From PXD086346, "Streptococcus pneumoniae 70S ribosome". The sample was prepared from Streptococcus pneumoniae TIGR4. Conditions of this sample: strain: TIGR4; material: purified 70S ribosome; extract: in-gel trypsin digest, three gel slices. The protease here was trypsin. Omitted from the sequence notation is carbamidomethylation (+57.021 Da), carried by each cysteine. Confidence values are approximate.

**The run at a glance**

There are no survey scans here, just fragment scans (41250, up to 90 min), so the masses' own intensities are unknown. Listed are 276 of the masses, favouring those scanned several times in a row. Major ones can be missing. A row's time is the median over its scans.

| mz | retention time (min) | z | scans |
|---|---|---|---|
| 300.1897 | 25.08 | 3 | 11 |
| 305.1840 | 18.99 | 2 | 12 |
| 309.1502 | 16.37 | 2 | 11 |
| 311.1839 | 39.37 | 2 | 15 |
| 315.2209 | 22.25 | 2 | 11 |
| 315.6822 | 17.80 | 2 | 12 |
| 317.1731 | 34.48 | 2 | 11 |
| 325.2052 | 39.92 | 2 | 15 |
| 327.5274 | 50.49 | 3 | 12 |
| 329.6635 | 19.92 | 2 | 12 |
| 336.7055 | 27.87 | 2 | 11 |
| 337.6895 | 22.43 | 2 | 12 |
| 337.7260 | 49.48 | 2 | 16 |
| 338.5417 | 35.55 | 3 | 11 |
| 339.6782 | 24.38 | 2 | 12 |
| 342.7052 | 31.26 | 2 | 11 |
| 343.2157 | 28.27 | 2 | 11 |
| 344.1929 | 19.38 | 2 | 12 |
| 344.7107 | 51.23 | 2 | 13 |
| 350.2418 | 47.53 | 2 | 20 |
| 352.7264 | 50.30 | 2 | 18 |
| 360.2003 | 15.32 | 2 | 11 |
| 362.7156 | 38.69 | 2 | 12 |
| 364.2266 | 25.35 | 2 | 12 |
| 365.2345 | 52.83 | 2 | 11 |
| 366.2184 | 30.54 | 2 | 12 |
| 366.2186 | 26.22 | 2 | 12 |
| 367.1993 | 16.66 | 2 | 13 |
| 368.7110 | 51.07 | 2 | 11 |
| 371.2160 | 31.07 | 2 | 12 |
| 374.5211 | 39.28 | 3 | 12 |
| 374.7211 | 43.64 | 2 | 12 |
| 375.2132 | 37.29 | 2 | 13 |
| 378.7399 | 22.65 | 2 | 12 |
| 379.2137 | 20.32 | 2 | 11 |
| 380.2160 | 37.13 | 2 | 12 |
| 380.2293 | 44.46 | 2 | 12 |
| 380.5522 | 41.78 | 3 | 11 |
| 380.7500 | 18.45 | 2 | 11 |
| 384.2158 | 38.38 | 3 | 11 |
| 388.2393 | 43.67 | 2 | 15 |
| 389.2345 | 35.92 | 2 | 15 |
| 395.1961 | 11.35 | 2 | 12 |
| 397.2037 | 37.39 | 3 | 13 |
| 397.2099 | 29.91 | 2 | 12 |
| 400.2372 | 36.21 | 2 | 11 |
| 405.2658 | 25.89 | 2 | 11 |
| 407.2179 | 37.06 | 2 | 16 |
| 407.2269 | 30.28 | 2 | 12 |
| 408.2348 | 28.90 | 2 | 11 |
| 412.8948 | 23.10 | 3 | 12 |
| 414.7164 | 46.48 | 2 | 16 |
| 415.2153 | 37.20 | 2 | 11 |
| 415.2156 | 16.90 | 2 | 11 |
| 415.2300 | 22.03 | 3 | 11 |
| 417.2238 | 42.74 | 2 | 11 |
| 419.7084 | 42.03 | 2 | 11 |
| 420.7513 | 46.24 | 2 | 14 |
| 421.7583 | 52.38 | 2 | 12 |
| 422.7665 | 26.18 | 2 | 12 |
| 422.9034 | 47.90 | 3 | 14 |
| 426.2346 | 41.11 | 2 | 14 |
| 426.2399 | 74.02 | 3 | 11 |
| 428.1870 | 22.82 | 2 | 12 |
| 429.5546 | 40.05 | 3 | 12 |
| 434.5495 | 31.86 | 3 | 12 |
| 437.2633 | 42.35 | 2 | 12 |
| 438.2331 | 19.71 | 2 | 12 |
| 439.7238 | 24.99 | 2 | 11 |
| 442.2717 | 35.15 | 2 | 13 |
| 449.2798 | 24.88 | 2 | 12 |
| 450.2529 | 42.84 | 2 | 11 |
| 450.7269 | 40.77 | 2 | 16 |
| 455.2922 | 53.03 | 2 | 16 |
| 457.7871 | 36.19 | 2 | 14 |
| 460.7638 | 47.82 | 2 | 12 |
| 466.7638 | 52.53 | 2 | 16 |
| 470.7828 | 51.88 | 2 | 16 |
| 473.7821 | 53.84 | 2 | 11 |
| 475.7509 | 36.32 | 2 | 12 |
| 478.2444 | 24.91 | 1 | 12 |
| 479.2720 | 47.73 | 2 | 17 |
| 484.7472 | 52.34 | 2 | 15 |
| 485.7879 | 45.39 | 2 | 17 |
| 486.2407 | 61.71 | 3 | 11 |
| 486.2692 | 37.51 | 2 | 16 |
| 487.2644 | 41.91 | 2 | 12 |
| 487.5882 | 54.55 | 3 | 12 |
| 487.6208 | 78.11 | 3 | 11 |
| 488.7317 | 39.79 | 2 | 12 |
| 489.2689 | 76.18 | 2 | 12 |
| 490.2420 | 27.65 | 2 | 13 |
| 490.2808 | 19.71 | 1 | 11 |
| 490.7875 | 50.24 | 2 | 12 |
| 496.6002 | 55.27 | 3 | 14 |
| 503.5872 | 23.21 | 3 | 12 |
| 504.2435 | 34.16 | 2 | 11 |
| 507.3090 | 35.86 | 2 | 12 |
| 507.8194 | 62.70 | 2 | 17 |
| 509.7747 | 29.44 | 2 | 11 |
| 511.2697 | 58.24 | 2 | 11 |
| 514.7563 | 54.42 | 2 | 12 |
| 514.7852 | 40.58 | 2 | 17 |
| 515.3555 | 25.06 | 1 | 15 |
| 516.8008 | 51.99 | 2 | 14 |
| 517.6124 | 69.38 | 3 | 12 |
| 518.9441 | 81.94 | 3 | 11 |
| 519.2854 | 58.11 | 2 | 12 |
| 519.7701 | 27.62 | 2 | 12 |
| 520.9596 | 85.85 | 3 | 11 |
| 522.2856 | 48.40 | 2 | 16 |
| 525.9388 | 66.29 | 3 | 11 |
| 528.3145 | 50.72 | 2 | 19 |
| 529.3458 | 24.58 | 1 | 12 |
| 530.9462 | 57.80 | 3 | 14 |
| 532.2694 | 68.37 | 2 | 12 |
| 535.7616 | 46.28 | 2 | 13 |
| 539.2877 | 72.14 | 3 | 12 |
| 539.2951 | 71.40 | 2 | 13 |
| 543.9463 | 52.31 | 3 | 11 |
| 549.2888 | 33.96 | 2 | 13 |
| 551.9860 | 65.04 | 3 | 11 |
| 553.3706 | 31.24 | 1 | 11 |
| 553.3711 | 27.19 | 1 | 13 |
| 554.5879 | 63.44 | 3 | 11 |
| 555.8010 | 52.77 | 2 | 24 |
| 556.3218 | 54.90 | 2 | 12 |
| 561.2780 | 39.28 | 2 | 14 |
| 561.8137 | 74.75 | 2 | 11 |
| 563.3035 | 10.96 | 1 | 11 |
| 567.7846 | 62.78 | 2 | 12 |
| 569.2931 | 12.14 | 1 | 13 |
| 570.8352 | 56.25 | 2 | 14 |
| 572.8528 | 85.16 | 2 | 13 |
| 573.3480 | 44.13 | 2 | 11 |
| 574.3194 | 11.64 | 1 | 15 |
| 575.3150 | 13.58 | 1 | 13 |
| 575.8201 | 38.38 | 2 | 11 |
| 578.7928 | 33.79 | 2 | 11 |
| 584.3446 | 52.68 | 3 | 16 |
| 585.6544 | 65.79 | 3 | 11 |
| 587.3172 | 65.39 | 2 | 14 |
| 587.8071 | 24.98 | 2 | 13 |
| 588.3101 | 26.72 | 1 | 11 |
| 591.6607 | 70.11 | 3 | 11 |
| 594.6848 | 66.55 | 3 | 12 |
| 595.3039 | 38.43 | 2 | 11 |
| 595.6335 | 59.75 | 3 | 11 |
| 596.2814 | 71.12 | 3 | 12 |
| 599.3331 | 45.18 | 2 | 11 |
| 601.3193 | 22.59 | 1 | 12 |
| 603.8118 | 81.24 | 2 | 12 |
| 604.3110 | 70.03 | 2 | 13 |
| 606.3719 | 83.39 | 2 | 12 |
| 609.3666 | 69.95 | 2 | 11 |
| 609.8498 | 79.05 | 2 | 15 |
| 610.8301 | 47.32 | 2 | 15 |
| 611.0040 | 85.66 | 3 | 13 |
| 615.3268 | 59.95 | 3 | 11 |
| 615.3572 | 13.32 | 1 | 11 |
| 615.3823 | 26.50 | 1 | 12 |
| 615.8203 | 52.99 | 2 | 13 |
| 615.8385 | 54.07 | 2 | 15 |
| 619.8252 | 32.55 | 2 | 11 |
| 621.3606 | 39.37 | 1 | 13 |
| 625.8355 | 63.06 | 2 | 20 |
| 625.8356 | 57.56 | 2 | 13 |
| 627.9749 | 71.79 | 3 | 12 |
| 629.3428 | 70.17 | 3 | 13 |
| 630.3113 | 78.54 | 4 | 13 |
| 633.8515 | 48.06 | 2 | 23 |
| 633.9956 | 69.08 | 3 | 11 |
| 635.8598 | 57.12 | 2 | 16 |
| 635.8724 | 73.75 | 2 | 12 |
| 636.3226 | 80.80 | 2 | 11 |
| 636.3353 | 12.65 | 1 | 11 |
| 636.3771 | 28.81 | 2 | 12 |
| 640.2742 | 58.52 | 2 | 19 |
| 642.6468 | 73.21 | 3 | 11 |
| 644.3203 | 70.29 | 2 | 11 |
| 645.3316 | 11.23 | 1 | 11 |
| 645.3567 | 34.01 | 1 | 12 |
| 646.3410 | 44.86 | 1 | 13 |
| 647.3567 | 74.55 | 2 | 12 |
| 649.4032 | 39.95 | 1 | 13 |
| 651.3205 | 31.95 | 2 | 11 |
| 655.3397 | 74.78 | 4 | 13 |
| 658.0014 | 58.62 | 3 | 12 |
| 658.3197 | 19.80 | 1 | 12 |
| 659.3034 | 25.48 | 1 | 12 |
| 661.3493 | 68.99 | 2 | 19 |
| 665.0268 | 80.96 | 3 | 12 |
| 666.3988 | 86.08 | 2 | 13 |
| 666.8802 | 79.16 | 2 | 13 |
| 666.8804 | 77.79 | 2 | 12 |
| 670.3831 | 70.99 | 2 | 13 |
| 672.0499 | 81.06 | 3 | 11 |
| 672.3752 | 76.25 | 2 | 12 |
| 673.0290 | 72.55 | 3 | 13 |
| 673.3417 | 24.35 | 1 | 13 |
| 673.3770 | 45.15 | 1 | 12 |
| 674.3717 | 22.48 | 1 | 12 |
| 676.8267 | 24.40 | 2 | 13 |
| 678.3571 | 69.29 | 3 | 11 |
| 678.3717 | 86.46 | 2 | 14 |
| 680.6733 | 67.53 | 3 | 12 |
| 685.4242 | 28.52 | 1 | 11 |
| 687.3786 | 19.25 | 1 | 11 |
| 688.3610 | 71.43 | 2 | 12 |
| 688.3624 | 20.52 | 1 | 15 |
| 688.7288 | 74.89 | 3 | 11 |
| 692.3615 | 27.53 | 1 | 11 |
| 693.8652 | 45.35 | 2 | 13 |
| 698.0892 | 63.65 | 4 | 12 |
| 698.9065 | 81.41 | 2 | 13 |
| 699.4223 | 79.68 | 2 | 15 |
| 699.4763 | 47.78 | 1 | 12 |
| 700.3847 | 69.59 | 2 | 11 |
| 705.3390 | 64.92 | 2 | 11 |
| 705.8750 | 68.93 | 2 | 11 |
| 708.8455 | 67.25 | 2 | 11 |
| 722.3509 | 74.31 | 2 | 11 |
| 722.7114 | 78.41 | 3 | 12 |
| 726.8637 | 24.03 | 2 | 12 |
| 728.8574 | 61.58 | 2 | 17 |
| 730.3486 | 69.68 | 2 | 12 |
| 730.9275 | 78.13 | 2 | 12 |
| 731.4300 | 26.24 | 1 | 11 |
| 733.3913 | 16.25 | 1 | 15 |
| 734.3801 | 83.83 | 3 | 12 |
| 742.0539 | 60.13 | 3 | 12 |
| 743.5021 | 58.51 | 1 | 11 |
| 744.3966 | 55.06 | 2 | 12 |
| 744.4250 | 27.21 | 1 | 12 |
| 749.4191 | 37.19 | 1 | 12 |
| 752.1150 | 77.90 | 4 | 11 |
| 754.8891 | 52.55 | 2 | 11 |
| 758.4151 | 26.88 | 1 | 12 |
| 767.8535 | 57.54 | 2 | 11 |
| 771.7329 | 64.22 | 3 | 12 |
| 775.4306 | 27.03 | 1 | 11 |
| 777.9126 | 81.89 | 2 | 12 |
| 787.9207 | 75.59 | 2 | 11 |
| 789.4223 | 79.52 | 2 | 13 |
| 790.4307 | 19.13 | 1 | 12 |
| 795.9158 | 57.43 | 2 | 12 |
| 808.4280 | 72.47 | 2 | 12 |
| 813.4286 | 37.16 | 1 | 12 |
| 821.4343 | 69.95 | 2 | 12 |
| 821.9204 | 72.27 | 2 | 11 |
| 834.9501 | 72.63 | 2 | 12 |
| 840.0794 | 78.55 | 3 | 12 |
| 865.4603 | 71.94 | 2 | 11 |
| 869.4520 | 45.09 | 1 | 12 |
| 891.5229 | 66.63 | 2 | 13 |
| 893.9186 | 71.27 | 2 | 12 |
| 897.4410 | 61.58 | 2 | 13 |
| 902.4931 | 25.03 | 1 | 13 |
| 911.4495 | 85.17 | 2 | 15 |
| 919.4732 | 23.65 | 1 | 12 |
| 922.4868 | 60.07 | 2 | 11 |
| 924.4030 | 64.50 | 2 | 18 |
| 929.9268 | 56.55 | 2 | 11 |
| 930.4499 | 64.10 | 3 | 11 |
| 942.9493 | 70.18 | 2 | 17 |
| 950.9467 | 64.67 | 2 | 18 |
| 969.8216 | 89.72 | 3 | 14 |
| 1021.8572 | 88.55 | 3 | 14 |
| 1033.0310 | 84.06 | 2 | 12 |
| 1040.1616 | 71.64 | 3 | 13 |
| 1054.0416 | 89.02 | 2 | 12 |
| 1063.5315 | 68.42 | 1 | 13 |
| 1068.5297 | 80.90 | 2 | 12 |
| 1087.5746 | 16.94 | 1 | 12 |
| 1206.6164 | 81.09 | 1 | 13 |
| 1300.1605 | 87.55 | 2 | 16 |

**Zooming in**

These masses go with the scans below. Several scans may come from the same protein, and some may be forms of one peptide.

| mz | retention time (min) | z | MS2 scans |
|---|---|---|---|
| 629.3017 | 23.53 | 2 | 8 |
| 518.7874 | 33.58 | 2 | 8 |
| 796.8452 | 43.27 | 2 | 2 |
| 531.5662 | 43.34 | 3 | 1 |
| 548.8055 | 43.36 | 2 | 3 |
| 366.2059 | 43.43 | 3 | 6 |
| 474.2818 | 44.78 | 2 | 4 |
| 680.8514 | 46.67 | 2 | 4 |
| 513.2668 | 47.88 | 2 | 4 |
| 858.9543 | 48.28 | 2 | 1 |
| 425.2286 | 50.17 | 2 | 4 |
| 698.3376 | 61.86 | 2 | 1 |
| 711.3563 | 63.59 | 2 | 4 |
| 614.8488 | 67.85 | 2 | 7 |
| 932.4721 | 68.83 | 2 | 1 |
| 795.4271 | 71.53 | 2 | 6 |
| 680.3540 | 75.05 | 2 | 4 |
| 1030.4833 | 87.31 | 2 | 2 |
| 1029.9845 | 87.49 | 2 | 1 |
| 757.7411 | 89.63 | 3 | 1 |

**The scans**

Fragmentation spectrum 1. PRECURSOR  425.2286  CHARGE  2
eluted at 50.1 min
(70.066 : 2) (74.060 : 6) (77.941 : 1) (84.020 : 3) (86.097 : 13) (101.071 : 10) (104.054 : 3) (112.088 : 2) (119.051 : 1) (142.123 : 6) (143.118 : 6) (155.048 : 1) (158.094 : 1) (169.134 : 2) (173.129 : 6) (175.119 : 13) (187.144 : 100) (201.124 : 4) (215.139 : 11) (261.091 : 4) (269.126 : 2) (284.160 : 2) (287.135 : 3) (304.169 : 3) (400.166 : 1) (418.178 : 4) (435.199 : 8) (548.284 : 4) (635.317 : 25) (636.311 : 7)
Annotation: 74.06 -> a1, 86.10 -> immonium L/I, 104.05 -> immonium M, 112.09 -> immonium R-NH3, 158.09 -> y1-NH3, 173.13 -> internal-LS-CO, 175.12 -> y1, 187.14 -> a2, 201.12 -> internal-LS, 215.14 -> b2, 261.09 -> internal-ME, 284.16 -> b3-H2O, 287.14 -> y2-NH3, 418.18 -> y3-NH3, 435.20 -> y3, 548.28 -> y4, 635.32 -> y5
Matches:
- TLSLMER (confidence 98%)
Protein: Ribonuclease R (rnr, A0A0H2UPW1)

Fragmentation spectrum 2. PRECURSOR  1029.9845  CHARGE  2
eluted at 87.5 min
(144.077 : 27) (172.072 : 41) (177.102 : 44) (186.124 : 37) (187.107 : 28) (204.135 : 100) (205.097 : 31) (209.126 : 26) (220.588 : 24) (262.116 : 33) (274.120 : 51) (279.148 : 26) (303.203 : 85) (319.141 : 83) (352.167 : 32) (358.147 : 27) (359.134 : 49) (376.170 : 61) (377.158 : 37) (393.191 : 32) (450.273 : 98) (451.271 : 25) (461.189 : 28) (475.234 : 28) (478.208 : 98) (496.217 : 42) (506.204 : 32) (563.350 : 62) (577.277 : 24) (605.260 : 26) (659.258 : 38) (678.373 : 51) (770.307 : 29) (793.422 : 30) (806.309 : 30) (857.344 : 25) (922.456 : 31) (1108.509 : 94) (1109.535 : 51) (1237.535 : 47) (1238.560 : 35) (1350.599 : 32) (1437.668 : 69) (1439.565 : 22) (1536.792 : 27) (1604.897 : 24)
Annotation: 144.08 -> a2, 172.07 -> b2, 177.10 -> internal-GF-CO, 186.12 -> y2-H2O, 187.11 -> y2-NH3, 204.14 -> y2, 205.10 -> internal-GF, 303.20 -> y3, 319.14 -> b3, 352.17 -> internal-FGF, 358.15 -> b4-H2O, 359.13 -> b4-NH3, 450.27 -> y4, 506.20 -> b5-NH3, 563.35 -> y5, 678.37 -> y6, 793.42 -> y7, 922.46 -> y8, 1108.51 -> y10, 1237.54 -> y11, 1437.67 -> y13
Matches:
- NGFGFVSLEGEEDDLFVGK (confidence 99%)
Protein: Ribonuclease R (rnr, A0A0H2UPW1)

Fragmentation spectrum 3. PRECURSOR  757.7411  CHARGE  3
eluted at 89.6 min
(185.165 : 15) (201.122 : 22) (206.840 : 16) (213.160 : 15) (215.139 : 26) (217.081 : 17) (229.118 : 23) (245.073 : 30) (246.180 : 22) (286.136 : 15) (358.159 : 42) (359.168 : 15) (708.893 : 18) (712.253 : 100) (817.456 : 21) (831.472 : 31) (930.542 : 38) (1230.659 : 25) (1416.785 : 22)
Annotation: 246.18 -> y2, 286.14 -> b3, 708.89 -> y14++, 831.47 -> y8, 930.54 -> y9, 1230.66 -> y12, 1416.79 -> y14
Matches:
- GDLDEILVSVGDKVSEGQALVK (confidence 90%)
Protein: Uncharacterized protein (SP_0785, A0A0H2UPI5)

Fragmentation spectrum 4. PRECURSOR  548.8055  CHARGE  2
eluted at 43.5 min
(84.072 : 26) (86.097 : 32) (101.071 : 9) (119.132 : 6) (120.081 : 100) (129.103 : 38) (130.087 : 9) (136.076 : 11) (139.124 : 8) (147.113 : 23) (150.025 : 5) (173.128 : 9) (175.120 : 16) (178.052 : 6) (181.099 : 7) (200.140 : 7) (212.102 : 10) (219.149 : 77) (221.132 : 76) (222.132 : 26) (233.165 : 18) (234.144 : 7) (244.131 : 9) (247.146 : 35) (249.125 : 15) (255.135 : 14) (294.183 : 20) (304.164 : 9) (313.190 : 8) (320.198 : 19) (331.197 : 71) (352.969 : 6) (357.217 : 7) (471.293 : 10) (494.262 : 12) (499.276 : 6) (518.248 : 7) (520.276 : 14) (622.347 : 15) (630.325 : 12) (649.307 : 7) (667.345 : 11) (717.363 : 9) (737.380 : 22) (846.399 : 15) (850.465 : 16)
Annotation: 86.10 -> immonium L/I, 120.08 -> immonium F, 129.10 -> y1-H2O, 130.09 -> y1-NH3, 136.08 -> immonium Y, 147.11 -> y1, 219.15 -> a2, 234.14 -> y2, 244.13 -> internal-DK, 247.15 -> b2, 313.19 -> y3-H2O, 331.20 -> y3, 494.26 -> y4, 499.28 -> y8++, 520.28 -> internal-IDKY, 622.35 -> y5, 737.38 -> y6, 850.47 -> y7
Matches:
- VFIDKYPSK (confidence 99%)
Protein: Ribonuclease R (rnr, A0A0H2UPW1)

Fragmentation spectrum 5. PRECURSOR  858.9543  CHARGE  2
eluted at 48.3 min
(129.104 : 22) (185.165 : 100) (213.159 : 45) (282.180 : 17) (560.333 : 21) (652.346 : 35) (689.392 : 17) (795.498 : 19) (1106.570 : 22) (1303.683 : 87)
Annotation: 129.10 -> y1-H2O, 185.17 -> a2, 213.16 -> b2, 282.18 -> b3-H2O, 560.33 -> y5, 652.35 -> y12++, 689.39 -> y6, 1303.68 -> y12
Matches:
- VISNPTSSLEEGKEVK (confidence 90%)
Protein: Uncharacterized protein (SP_0785, A0A0H2UPI5)

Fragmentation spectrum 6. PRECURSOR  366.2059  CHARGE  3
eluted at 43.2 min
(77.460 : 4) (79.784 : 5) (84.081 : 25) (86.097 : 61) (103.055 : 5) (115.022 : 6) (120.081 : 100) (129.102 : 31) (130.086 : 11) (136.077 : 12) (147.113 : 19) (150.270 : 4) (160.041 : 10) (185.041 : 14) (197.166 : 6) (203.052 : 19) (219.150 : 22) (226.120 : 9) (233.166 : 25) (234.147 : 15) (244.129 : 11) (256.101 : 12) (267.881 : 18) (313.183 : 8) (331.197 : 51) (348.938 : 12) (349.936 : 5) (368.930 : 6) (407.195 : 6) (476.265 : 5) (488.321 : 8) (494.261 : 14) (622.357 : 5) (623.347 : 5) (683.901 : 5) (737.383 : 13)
Same neutral mass as scan 4, at another charge and at about the same time. The peaks in common include that scan's y1, y2, y3, y4, y5 and y6.
Annotation: 84.08 -> immonium K-NH3, 86.10 -> immonium L/I, 120.08 -> immonium F, 129.10 -> y1-H2O, 130.09 -> y1-NH3, 136.08 -> immonium Y, 147.11 -> y1, 219.15 -> a2, 234.15 -> y2, 244.13 -> internal-DK, 313.18 -> y3-H2O, 331.20 -> y3, 407.20 -> internal-DKY, 494.26 -> y4, 622.36 -> y5, 737.38 -> y6
Matches:
- VFIDKYPSK (confidence 99%)
Protein: Ribonuclease R (rnr, A0A0H2UPW1)

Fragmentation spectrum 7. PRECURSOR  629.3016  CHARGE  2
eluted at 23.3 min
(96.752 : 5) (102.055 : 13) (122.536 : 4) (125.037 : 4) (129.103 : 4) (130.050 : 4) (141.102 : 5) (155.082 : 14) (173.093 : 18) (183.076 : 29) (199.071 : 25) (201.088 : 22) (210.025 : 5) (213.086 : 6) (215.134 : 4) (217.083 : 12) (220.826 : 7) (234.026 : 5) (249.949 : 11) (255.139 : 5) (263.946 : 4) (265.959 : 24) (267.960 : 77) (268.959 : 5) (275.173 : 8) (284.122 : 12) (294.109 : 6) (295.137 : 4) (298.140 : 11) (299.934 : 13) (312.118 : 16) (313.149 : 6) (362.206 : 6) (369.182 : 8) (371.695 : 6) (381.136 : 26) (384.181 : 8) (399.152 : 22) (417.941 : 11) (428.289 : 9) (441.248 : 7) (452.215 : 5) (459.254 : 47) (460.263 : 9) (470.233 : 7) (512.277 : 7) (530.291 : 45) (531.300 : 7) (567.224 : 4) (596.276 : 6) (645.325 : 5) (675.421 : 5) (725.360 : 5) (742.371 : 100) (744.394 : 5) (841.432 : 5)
Annotation: 102.06 -> a1, 129.10 -> y1-H2O, 173.09 -> a2, 183.08 -> b2-H2O, 199.07 -> internal-ES-H2O, 201.09 -> b2, 217.08 -> internal-ES, 275.17 -> y2, 312.12 -> b3-H2O, 362.21 -> y3, 371.70 -> y7++, 399.15 -> b4-H2O, 441.25 -> y4-H2O, 459.25 -> y4, 512.28 -> y5-H2O, 530.29 -> y5, 645.33 -> y6, 725.36 -> y7-NH3, 742.37 -> y7, 841.43 -> y8
Matches:
- EAESVPDAPSQK (confidence 99%)
Protein: Ribonuclease R (rnr, A0A0H2UPW1)

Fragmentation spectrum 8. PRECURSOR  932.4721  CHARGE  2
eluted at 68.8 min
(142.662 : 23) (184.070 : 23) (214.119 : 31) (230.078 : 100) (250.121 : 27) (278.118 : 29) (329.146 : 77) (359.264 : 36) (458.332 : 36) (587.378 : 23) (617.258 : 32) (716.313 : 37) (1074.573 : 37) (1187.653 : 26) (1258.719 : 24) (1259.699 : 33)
Annotation: 214.12 -> internal-VN, 230.08 -> b2, 329.15 -> b3, 359.26 -> y3, 458.33 -> y4, 587.38 -> y5, 1074.57 -> y10, 1187.65 -> y11
Matches:
- NDVNYAIDGDTVEVVIK (confidence 90%)
Protein: Ribonuclease R (rnr, A0A0H2UPW1)

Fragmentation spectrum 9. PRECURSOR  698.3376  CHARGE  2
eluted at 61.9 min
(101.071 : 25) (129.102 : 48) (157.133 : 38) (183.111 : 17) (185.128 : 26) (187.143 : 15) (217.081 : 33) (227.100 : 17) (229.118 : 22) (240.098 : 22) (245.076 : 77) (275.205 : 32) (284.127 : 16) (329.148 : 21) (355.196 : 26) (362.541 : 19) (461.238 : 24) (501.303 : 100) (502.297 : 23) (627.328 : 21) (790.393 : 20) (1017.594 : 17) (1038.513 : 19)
Annotation: 129.10 -> y1-H2O, 217.08 -> a2, 245.08 -> b2, 461.24 -> y5, 790.39 -> y8, 1038.51 -> y10
Matches:
- DEITFTIDGADAK (confidence 85%)
- none of these (confidence 15%)
Protein: Ribonuclease R (rnr, A0A0H2UPW1)

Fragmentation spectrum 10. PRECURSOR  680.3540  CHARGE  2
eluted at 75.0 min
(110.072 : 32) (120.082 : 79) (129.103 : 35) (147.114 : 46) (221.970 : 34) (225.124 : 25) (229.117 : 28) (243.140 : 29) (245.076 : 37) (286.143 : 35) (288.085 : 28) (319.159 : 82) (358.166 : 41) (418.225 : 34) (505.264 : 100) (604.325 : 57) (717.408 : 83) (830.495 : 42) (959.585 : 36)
Relative to scan 3, this peptide measures about 911.51 Da lighter. Recurring here: scan 3's b3. Moved by the same mass: that scan's y12 to 319.16 (y3 here), y14 to 505.26 (y5 here).
Annotation: 129.10 -> y1-H2O, 147.11 -> y1, 229.12 -> internal-DL, 245.08 -> internal-DE, 286.14 -> b3, 319.16 -> y3, 418.23 -> y4, 505.26 -> y5, 604.33 -> y6, 717.41 -> y7, 830.50 -> y8
Matches:
- GDLDEILVSVGDK (confidence 99%)
Protein: Uncharacterized protein (SP_0785, A0A0H2UPI5)

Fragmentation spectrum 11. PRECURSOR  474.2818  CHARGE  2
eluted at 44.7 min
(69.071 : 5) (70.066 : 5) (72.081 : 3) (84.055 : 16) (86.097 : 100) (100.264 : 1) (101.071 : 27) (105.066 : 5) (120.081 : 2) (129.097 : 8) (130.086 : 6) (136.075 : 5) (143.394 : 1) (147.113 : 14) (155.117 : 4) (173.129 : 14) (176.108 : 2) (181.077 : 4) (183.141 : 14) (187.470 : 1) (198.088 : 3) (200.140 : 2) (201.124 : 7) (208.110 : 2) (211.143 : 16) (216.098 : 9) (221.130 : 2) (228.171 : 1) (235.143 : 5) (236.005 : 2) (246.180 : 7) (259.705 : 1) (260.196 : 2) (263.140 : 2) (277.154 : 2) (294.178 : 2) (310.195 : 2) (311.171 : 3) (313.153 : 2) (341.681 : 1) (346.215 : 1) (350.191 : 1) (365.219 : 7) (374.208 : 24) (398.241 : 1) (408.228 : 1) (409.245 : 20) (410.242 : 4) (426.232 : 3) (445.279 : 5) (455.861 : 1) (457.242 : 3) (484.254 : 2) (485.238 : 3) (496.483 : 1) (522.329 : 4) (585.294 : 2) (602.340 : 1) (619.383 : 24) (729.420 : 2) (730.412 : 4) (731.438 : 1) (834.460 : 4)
Annotation: 70.07 -> immonium P, 72.08 -> immonium V, 86.10 -> immonium L/I, 101.07 -> immonium Q, 130.09 -> y1-NH3, 136.08 -> immonium Y, 147.11 -> y1, 173.13 -> a2, 198.09 -> internal-SQ-H2O, 201.12 -> b2, 211.14 -> internal-PI, 216.10 -> internal-SQ, 228.17 -> y2-H2O, 235.14 -> internal-YV-CO, 246.18 -> y2, 263.14 -> internal-YV, 277.15 -> internal-IY, 310.20 -> y5++, 311.17 -> b3-H2O, 313.15 -> internal-SQP, 374.21 -> internal-PIY, 398.24 -> a4, 408.23 -> b4-H2O, 409.25 -> y3, 426.23 -> b4, 522.33 -> y4, 619.38 -> y5, 730.41 -> y6-NH3, 834.46 -> y7
Matches:
- ISQPIYVK (confidence 99%)
Protein: Ribonuclease R (rnr, A0A0H2UPW1)

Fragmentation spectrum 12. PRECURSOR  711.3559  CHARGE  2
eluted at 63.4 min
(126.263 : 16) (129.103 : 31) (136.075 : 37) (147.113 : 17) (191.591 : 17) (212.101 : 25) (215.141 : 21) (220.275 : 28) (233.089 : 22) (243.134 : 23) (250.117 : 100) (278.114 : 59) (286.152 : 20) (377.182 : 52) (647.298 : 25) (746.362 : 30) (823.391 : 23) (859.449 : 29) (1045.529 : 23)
Annotation: 129.10 -> y1-H2O, 136.08 -> immonium Y, 147.11 -> y1, 250.12 -> a2, 278.11 -> b2, 286.15 -> internal-VW, 377.18 -> b3, 647.30 -> y5, 746.36 -> y6, 859.45 -> y7, 1045.53 -> y8
Matches:
- NYVWIVDEQQK (confidence 99%)
Protein: Uncharacterized protein (SP_0785, A0A0H2UPI5)

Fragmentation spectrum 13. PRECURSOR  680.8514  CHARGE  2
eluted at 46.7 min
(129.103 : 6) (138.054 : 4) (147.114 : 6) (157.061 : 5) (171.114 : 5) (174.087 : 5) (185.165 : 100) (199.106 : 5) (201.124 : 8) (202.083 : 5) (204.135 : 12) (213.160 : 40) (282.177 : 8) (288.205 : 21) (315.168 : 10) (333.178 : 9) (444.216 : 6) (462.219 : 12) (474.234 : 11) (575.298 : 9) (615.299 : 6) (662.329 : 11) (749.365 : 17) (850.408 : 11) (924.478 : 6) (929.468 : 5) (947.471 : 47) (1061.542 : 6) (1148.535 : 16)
Relative to scan 5, the neutral mass is about 356.21 Da lighter. The peaks in common include scan 5's b2. Shifted by that mass, divided by the ion's charge: scan 5's y6 to 333.18 (y3 here), y12 to 947.47 (y9 here), y12++ to 474.23 (y9++ here).
Annotation: 129.10 -> y1-H2O, 147.11 -> y1, 171.11 -> internal-PT-CO, 174.09 -> internal-SN-CO, 185.17 -> a2, 199.11 -> internal-PT, 201.12 -> internal-IS, 202.08 -> internal-SN, 204.14 -> y2, 213.16 -> b2, 282.18 -> b3-H2O, 315.17 -> y3-H2O, 333.18 -> y3, 444.22 -> y4-H2O, 462.22 -> y4, 474.23 -> y9++, 575.30 -> y5, 615.30 -> internal-PTSSLE, 662.33 -> y6, 749.37 -> y7, 850.41 -> y8, 929.47 -> y9-H2O, 947.47 -> y9, 1148.54 -> y11
Matches:
- VISNPTSSLEEGK (confidence 99%)
Protein: Uncharacterized protein (SP_0785, A0A0H2UPI5)

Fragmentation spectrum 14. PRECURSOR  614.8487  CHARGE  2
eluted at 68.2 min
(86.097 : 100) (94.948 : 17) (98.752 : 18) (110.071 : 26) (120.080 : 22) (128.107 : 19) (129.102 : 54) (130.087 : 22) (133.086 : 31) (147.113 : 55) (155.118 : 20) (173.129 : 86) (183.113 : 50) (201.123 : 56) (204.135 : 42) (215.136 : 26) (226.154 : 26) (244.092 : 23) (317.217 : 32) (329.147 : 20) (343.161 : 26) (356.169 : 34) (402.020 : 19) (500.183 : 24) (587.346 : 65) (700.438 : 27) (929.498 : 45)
Annotation: 86.10 -> immonium L/I, 129.10 -> y1-H2O, 130.09 -> y1-NH3, 147.11 -> y1, 173.13 -> a2, 183.11 -> b2-H2O, 201.12 -> b2, 204.14 -> y2, 317.22 -> y3, 329.15 -> internal-VND, 343.16 -> internal-NDL, 587.35 -> y6, 700.44 -> y7, 929.50 -> y9
Matches:
- VTVNDLAQALGK (confidence 99%)
Protein: Ribonuclease R (rnr, A0A0H2UPW1)

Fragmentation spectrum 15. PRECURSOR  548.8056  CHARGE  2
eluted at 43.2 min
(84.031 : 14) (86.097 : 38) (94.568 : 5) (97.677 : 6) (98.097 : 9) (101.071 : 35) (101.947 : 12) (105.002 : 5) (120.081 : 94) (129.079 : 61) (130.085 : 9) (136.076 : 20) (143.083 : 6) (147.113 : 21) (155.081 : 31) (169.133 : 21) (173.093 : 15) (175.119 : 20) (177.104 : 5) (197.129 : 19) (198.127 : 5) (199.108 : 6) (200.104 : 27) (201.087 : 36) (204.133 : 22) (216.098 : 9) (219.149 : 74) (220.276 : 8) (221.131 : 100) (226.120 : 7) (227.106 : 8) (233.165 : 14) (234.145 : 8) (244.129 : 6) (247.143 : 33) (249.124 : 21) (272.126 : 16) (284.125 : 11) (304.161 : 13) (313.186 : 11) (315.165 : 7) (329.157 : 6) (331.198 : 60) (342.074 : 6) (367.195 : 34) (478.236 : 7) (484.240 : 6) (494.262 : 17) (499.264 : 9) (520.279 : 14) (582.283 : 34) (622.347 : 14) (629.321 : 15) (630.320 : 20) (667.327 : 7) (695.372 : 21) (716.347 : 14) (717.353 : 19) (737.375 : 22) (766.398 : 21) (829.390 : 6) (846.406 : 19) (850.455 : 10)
Same precursor as scan 4 and at about the same time. Recurring here: that scan's y1, y2, y3, y4, y5, y6, y7 and y8++.
Annotation: 86.10 -> immonium L/I, 120.08 -> immonium F, 130.09 -> y1-NH3, 136.08 -> immonium Y, 147.11 -> y1, 219.15 -> a2, 234.15 -> y2, 247.14 -> b2, 313.19 -> y3-H2O, 331.20 -> y3, 494.26 -> y4, 499.26 -> y8++, 622.35 -> y5, 737.38 -> y6, 766.40 -> b6, 850.46 -> y7
Matches:
- VFIDKYPSK (confidence 99%)
Protein: Ribonuclease R (rnr, A0A0H2UPW1)

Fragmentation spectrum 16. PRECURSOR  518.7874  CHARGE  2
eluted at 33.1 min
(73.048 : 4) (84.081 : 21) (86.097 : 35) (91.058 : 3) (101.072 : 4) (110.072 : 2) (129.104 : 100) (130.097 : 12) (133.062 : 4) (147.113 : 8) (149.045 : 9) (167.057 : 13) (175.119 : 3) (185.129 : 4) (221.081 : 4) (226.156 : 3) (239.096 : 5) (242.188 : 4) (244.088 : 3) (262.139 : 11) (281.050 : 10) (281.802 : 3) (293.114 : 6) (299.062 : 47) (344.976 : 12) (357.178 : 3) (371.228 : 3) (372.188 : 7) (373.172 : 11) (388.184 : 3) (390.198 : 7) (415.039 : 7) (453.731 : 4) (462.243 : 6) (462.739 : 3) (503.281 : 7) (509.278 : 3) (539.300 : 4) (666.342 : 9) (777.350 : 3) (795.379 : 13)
Annotation: 84.08 -> immonium K-NH3, 86.10 -> immonium L/I, 101.07 -> immonium Q, 129.10 -> y1-H2O, 147.11 -> y1, 242.19 -> b2, 262.14 -> y2, 357.18 -> internal-LQD, 371.23 -> b3, 372.19 -> y3-H2O, 373.17 -> y3-NH3, 390.20 -> y3, 453.73 -> y7-NH3++, 462.24 -> y7++, 503.28 -> y4, 666.34 -> y5, 795.38 -> y6
Matches:
- IKEYLQDK (confidence 99%)
Protein: Ribonuclease R (rnr, A0A0H2UPW1)

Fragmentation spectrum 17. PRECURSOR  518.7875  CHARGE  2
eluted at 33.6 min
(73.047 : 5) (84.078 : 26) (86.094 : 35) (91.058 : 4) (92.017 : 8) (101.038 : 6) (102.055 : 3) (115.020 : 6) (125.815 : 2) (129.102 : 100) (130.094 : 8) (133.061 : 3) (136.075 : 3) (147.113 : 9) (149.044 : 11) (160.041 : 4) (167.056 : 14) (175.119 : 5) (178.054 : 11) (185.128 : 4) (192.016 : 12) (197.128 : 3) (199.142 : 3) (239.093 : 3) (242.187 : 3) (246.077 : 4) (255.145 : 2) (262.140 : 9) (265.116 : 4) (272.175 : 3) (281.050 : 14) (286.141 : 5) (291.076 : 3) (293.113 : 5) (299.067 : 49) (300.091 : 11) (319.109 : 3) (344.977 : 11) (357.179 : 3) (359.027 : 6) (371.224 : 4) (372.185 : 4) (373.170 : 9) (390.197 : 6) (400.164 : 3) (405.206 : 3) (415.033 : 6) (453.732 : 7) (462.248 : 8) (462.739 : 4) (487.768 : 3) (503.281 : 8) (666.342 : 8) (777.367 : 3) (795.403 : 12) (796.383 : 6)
Same precursor as scan 16. Shared peaks include that scan's b2, b3, y1, y2, y3, y4, y5 and y7++.
Annotation: 86.09 -> immonium L/I, 102.06 -> immonium E, 129.10 -> y1-H2O, 136.08 -> immonium Y, 147.11 -> y1, 242.19 -> b2, 262.14 -> y2, 371.22 -> b3, 372.19 -> y3-H2O, 373.17 -> y3-NH3, 390.20 -> y3, 453.73 -> y7-NH3++, 462.25 -> y7++, 503.28 -> y4, 666.34 -> y5, 777.37 -> y6-H2O, 795.40 -> y6
Matches:
- IKEYLQDK (confidence 99%)
Protein: Ribonuclease R (rnr, A0A0H2UPW1)

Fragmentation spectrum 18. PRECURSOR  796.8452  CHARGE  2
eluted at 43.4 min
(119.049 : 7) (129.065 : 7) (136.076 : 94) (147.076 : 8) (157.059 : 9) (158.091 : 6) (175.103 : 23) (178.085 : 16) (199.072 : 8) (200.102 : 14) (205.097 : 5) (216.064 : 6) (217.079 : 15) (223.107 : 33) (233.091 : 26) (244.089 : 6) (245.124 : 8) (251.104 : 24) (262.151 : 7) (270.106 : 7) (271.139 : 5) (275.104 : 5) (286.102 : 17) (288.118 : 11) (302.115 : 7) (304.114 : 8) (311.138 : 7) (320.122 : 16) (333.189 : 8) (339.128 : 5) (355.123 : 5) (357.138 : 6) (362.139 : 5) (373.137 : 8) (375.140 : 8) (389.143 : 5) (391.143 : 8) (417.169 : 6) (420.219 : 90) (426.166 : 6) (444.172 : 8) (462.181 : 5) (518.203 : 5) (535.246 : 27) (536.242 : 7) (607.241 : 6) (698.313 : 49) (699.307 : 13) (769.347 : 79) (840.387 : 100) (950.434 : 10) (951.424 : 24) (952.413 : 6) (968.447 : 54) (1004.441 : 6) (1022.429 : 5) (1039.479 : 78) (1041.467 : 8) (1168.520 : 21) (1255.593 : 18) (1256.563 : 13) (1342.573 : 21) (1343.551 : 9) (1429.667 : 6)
Annotation: 136.08 -> immonium Y, 158.09 -> y1-NH3, 200.10 -> internal-AQ, 223.11 -> a2, 233.09 -> b2-H2O, 245.12 -> y2-NH3, 251.10 -> b2, 262.15 -> y2, 270.11 -> internal-SEA-H2O, 271.14 -> internal-AQA, 286.10 -> internal-SSE-H2O, 288.12 -> internal-SEA, 304.11 -> internal-SSE, 320.12 -> b3-H2O, 333.19 -> y3, 391.14 -> internal-SSSE, 420.22 -> y4, 535.25 -> y5, 607.24 -> b6-H2O, 698.31 -> y6, 769.35 -> y7, 840.39 -> y8, 950.43 -> y9-H2O, 951.42 -> y9-NH3, 968.45 -> y9, 1039.48 -> y10, 1168.52 -> y11, 1342.57 -> y13
Matches:
- YSSSEAQAAYDSASR (confidence 99%)
Protein: Uncharacterized protein (SP_0785, A0A0H2UPI5)

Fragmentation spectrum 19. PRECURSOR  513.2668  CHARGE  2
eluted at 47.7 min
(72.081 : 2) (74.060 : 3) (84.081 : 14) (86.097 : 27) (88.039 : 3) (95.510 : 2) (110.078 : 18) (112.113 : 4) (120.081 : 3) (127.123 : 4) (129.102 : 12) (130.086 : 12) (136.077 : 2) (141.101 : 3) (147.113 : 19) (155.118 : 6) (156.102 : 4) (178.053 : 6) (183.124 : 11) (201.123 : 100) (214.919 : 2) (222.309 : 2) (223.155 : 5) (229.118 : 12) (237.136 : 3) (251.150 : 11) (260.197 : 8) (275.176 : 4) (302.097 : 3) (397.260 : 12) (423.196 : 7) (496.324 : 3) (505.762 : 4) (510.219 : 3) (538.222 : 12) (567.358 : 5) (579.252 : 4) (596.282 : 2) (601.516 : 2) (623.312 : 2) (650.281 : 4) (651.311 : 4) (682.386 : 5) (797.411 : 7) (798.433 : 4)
Annotation: 72.08 -> immonium V, 84.08 -> immonium K-NH3, 86.10 -> immonium L/I, 88.04 -> a1, 129.10 -> y1-H2O, 130.09 -> y1-NH3, 147.11 -> y1, 201.12 -> a2, 223.16 -> internal-HI-CO, 229.12 -> b2, 237.14 -> internal-VH, 251.15 -> internal-HI, 260.20 -> y2, 302.10 -> internal-DDA, 397.26 -> y3, 423.20 -> internal-DAVH, 496.32 -> y4, 567.36 -> y5, 682.39 -> y6, 797.41 -> y7
Matches:
- DLDDAVHIK (confidence 99%)
Protein: Ribonuclease R (rnr, A0A0H2UPW1)

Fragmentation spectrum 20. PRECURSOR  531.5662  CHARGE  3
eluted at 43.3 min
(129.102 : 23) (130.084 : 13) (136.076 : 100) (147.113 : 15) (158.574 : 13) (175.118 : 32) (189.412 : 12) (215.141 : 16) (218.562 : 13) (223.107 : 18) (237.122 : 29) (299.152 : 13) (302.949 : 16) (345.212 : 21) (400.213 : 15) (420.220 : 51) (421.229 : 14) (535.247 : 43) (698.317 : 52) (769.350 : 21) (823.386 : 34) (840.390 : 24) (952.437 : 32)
Same neutral mass as scan 18, at another charge and at about the same time. Shared peaks include that scan's y4, y5, y6, y7 and y8.
Annotation: 136.08 -> immonium Y, 175.12 -> y1, 223.11 -> a2, 420.22 -> y4, 535.25 -> y5, 698.32 -> y6, 769.35 -> y7, 840.39 -> y8
Matches:
- YSSSEAQAAYDSASR (confidence 90%)
Protein: Uncharacterized protein (SP_0785, A0A0H2UPI5)

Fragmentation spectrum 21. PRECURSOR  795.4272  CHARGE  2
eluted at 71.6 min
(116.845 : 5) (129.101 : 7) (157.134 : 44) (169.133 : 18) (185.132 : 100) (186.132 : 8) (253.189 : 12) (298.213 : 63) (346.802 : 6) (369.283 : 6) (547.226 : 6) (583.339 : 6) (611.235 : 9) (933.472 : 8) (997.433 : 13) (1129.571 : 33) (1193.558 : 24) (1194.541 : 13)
Annotation: 129.10 -> y1-H2O, 157.13 -> a2, 185.13 -> b2, 298.21 -> b3, 611.24 -> y5, 997.43 -> y9, 1129.57 -> y11-CH4SO, 1193.56 -> y11
Matches:
- AILVPVSSLVM[Oxidation]DDSK (confidence 90%)
Protein: Uncharacterized protein (SP_0785, A0A0H2UPI5)

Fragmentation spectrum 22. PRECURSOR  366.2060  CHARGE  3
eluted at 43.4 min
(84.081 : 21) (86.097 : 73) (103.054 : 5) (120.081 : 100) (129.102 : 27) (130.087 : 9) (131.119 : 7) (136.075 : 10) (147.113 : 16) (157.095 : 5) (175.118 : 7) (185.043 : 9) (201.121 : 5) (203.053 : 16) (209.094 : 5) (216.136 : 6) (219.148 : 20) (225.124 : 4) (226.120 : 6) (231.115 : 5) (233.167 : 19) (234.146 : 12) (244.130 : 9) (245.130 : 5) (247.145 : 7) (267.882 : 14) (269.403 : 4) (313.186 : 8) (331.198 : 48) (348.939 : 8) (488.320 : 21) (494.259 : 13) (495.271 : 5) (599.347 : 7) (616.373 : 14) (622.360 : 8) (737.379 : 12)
The same neutral mass as scan 4, at another charge and at about the same time. Shared peaks include scan 4's b2, y1, y2, y3, y4, y5 and y6.
Annotation: 84.08 -> immonium K-NH3, 86.10 -> immonium L/I, 120.08 -> immonium F, 129.10 -> y1-H2O, 130.09 -> y1-NH3, 136.08 -> immonium Y, 147.11 -> y1, 157.10 -> y3-H2O++, 216.14 -> y2-H2O, 219.15 -> a2, 234.15 -> y2, 244.13 -> internal-DK, 247.15 -> b2, 313.19 -> y3-H2O, 331.20 -> y3, 494.26 -> y4, 622.36 -> y5, 737.38 -> y6
Matches:
- VFIDKYPSK (confidence 99%)
Protein: Ribonuclease R (rnr, A0A0H2UPW1)

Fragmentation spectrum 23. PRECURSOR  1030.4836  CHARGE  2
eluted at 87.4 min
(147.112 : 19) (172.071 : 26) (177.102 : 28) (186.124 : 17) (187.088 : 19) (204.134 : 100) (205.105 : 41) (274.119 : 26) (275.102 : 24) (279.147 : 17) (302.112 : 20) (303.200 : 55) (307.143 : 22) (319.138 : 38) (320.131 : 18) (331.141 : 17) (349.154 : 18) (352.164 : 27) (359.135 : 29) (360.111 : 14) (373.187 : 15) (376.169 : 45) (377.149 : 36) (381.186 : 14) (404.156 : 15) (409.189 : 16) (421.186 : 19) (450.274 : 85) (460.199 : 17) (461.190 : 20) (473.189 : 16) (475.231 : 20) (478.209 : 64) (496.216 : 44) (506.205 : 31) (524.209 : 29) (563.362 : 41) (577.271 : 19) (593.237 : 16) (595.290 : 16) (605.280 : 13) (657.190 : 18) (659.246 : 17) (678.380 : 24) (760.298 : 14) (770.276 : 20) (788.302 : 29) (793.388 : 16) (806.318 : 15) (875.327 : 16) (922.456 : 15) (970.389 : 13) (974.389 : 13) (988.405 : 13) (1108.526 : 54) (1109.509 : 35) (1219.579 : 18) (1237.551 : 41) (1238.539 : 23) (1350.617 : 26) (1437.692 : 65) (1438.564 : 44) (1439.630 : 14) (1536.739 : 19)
Relative to scan 2, this peptide measures about 1.00 Da heavier. The peaks in common include that scan's y3, y4, y5, y6, y8, y10, y11 and y13.
Annotation: 147.11 -> y1, 186.12 -> y2-H2O, 204.13 -> y2, 302.11 -> b3-H2O, 303.20 -> y3, 352.16 -> internal-FGF, 359.14 -> b4-H2O, 377.15 -> b4, 409.19 -> internal-GFGF, 450.27 -> y4, 473.19 -> internal-EDDL, 496.22 -> a5, 506.21 -> b5-H2O, 524.21 -> b5, 563.36 -> y5, 605.28 -> b6-H2O, 678.38 -> y6, 922.46 -> y8, 1108.53 -> y10, 1237.55 -> y11, 1350.62 -> y12, 1437.69 -> y13, 1536.74 -> y14
Matches:
- N[Deamidated]GFGFVSLEGEEDDLFVGK (confidence 55%)
- NGFGFVSLEGEEDDLFVGK at M+1 (confidence 35%)
Protein: Ribonuclease R (rnr, A0A0H2UPW1)

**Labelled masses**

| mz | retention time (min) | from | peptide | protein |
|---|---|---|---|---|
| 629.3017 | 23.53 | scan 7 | EAESVPDAPSQK | rnr |
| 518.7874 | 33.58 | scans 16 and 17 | IKEYLQDK | rnr |
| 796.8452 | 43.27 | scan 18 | YSSSEAQAAYDSASR | Uncharacterized protein (A0A0H2UPI5) |
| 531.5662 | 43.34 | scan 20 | YSSSEAQAAYDSASR | Uncharacterized protein (A0A0H2UPI5) |
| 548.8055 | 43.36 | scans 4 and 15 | VFIDKYPSK | rnr |
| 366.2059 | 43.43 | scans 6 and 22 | VFIDKYPSK | rnr |
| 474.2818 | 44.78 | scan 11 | ISQPIYVK | rnr |
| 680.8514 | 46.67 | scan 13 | VISNPTSSLEEGK | Uncharacterized protein (A0A0H2UPI5) |
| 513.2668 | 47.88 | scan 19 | DLDDAVHIK | rnr |
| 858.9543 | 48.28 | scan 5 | VISNPTSSLEEGKEVK | Uncharacterized protein (A0A0H2UPI5) |
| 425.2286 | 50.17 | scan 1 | TLSLMER | rnr |
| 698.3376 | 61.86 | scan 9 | DEITFTIDGADAK | rnr |
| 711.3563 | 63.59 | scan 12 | NYVWIVDEQQK | Uncharacterized protein (A0A0H2UPI5) |
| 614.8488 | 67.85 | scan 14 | VTVNDLAQALGK | rnr |
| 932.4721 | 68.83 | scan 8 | NDVNYAIDGDTVEVVIK | rnr |
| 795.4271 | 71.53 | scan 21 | AILVPVSSLVM[Oxidation]DDSK | Uncharacterized protein (A0A0H2UPI5) |
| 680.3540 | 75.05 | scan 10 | GDLDEILVSVGDK | Uncharacterized protein (A0A0H2UPI5) |
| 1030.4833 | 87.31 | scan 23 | N[Deamidated]GFGFVSLEGEEDDLFVGK (uncertain) | rnr |
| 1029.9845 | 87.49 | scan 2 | NGFGFVSLEGEEDDLFVGK | rnr |
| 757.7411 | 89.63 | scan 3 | GDLDEILVSVGDKVSEGQALVK | Uncharacterized protein (A0A0H2UPI5) |

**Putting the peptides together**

- Scans 1, 2, 4, 6, 7, 8, 9, 11, 14, 15, 16, 17, 19, 22 and 23: 10 peptides of Ribonuclease R (rnr, A0A0H2UPW1). These scans cover residues 5-12, 15-26, 38-44, 77-112, 162-169, 183-191, 234-245 and 255-276 of its 784 residues.
- Scans 3, 5, 10, 12, 13, 18, 20 and 21: 7 peptides of Uncharacterized protein (SP_0785, A0A0H2UPI5). These scans cover residues 81-117, 325-350 and 378-393 of its 399 residues.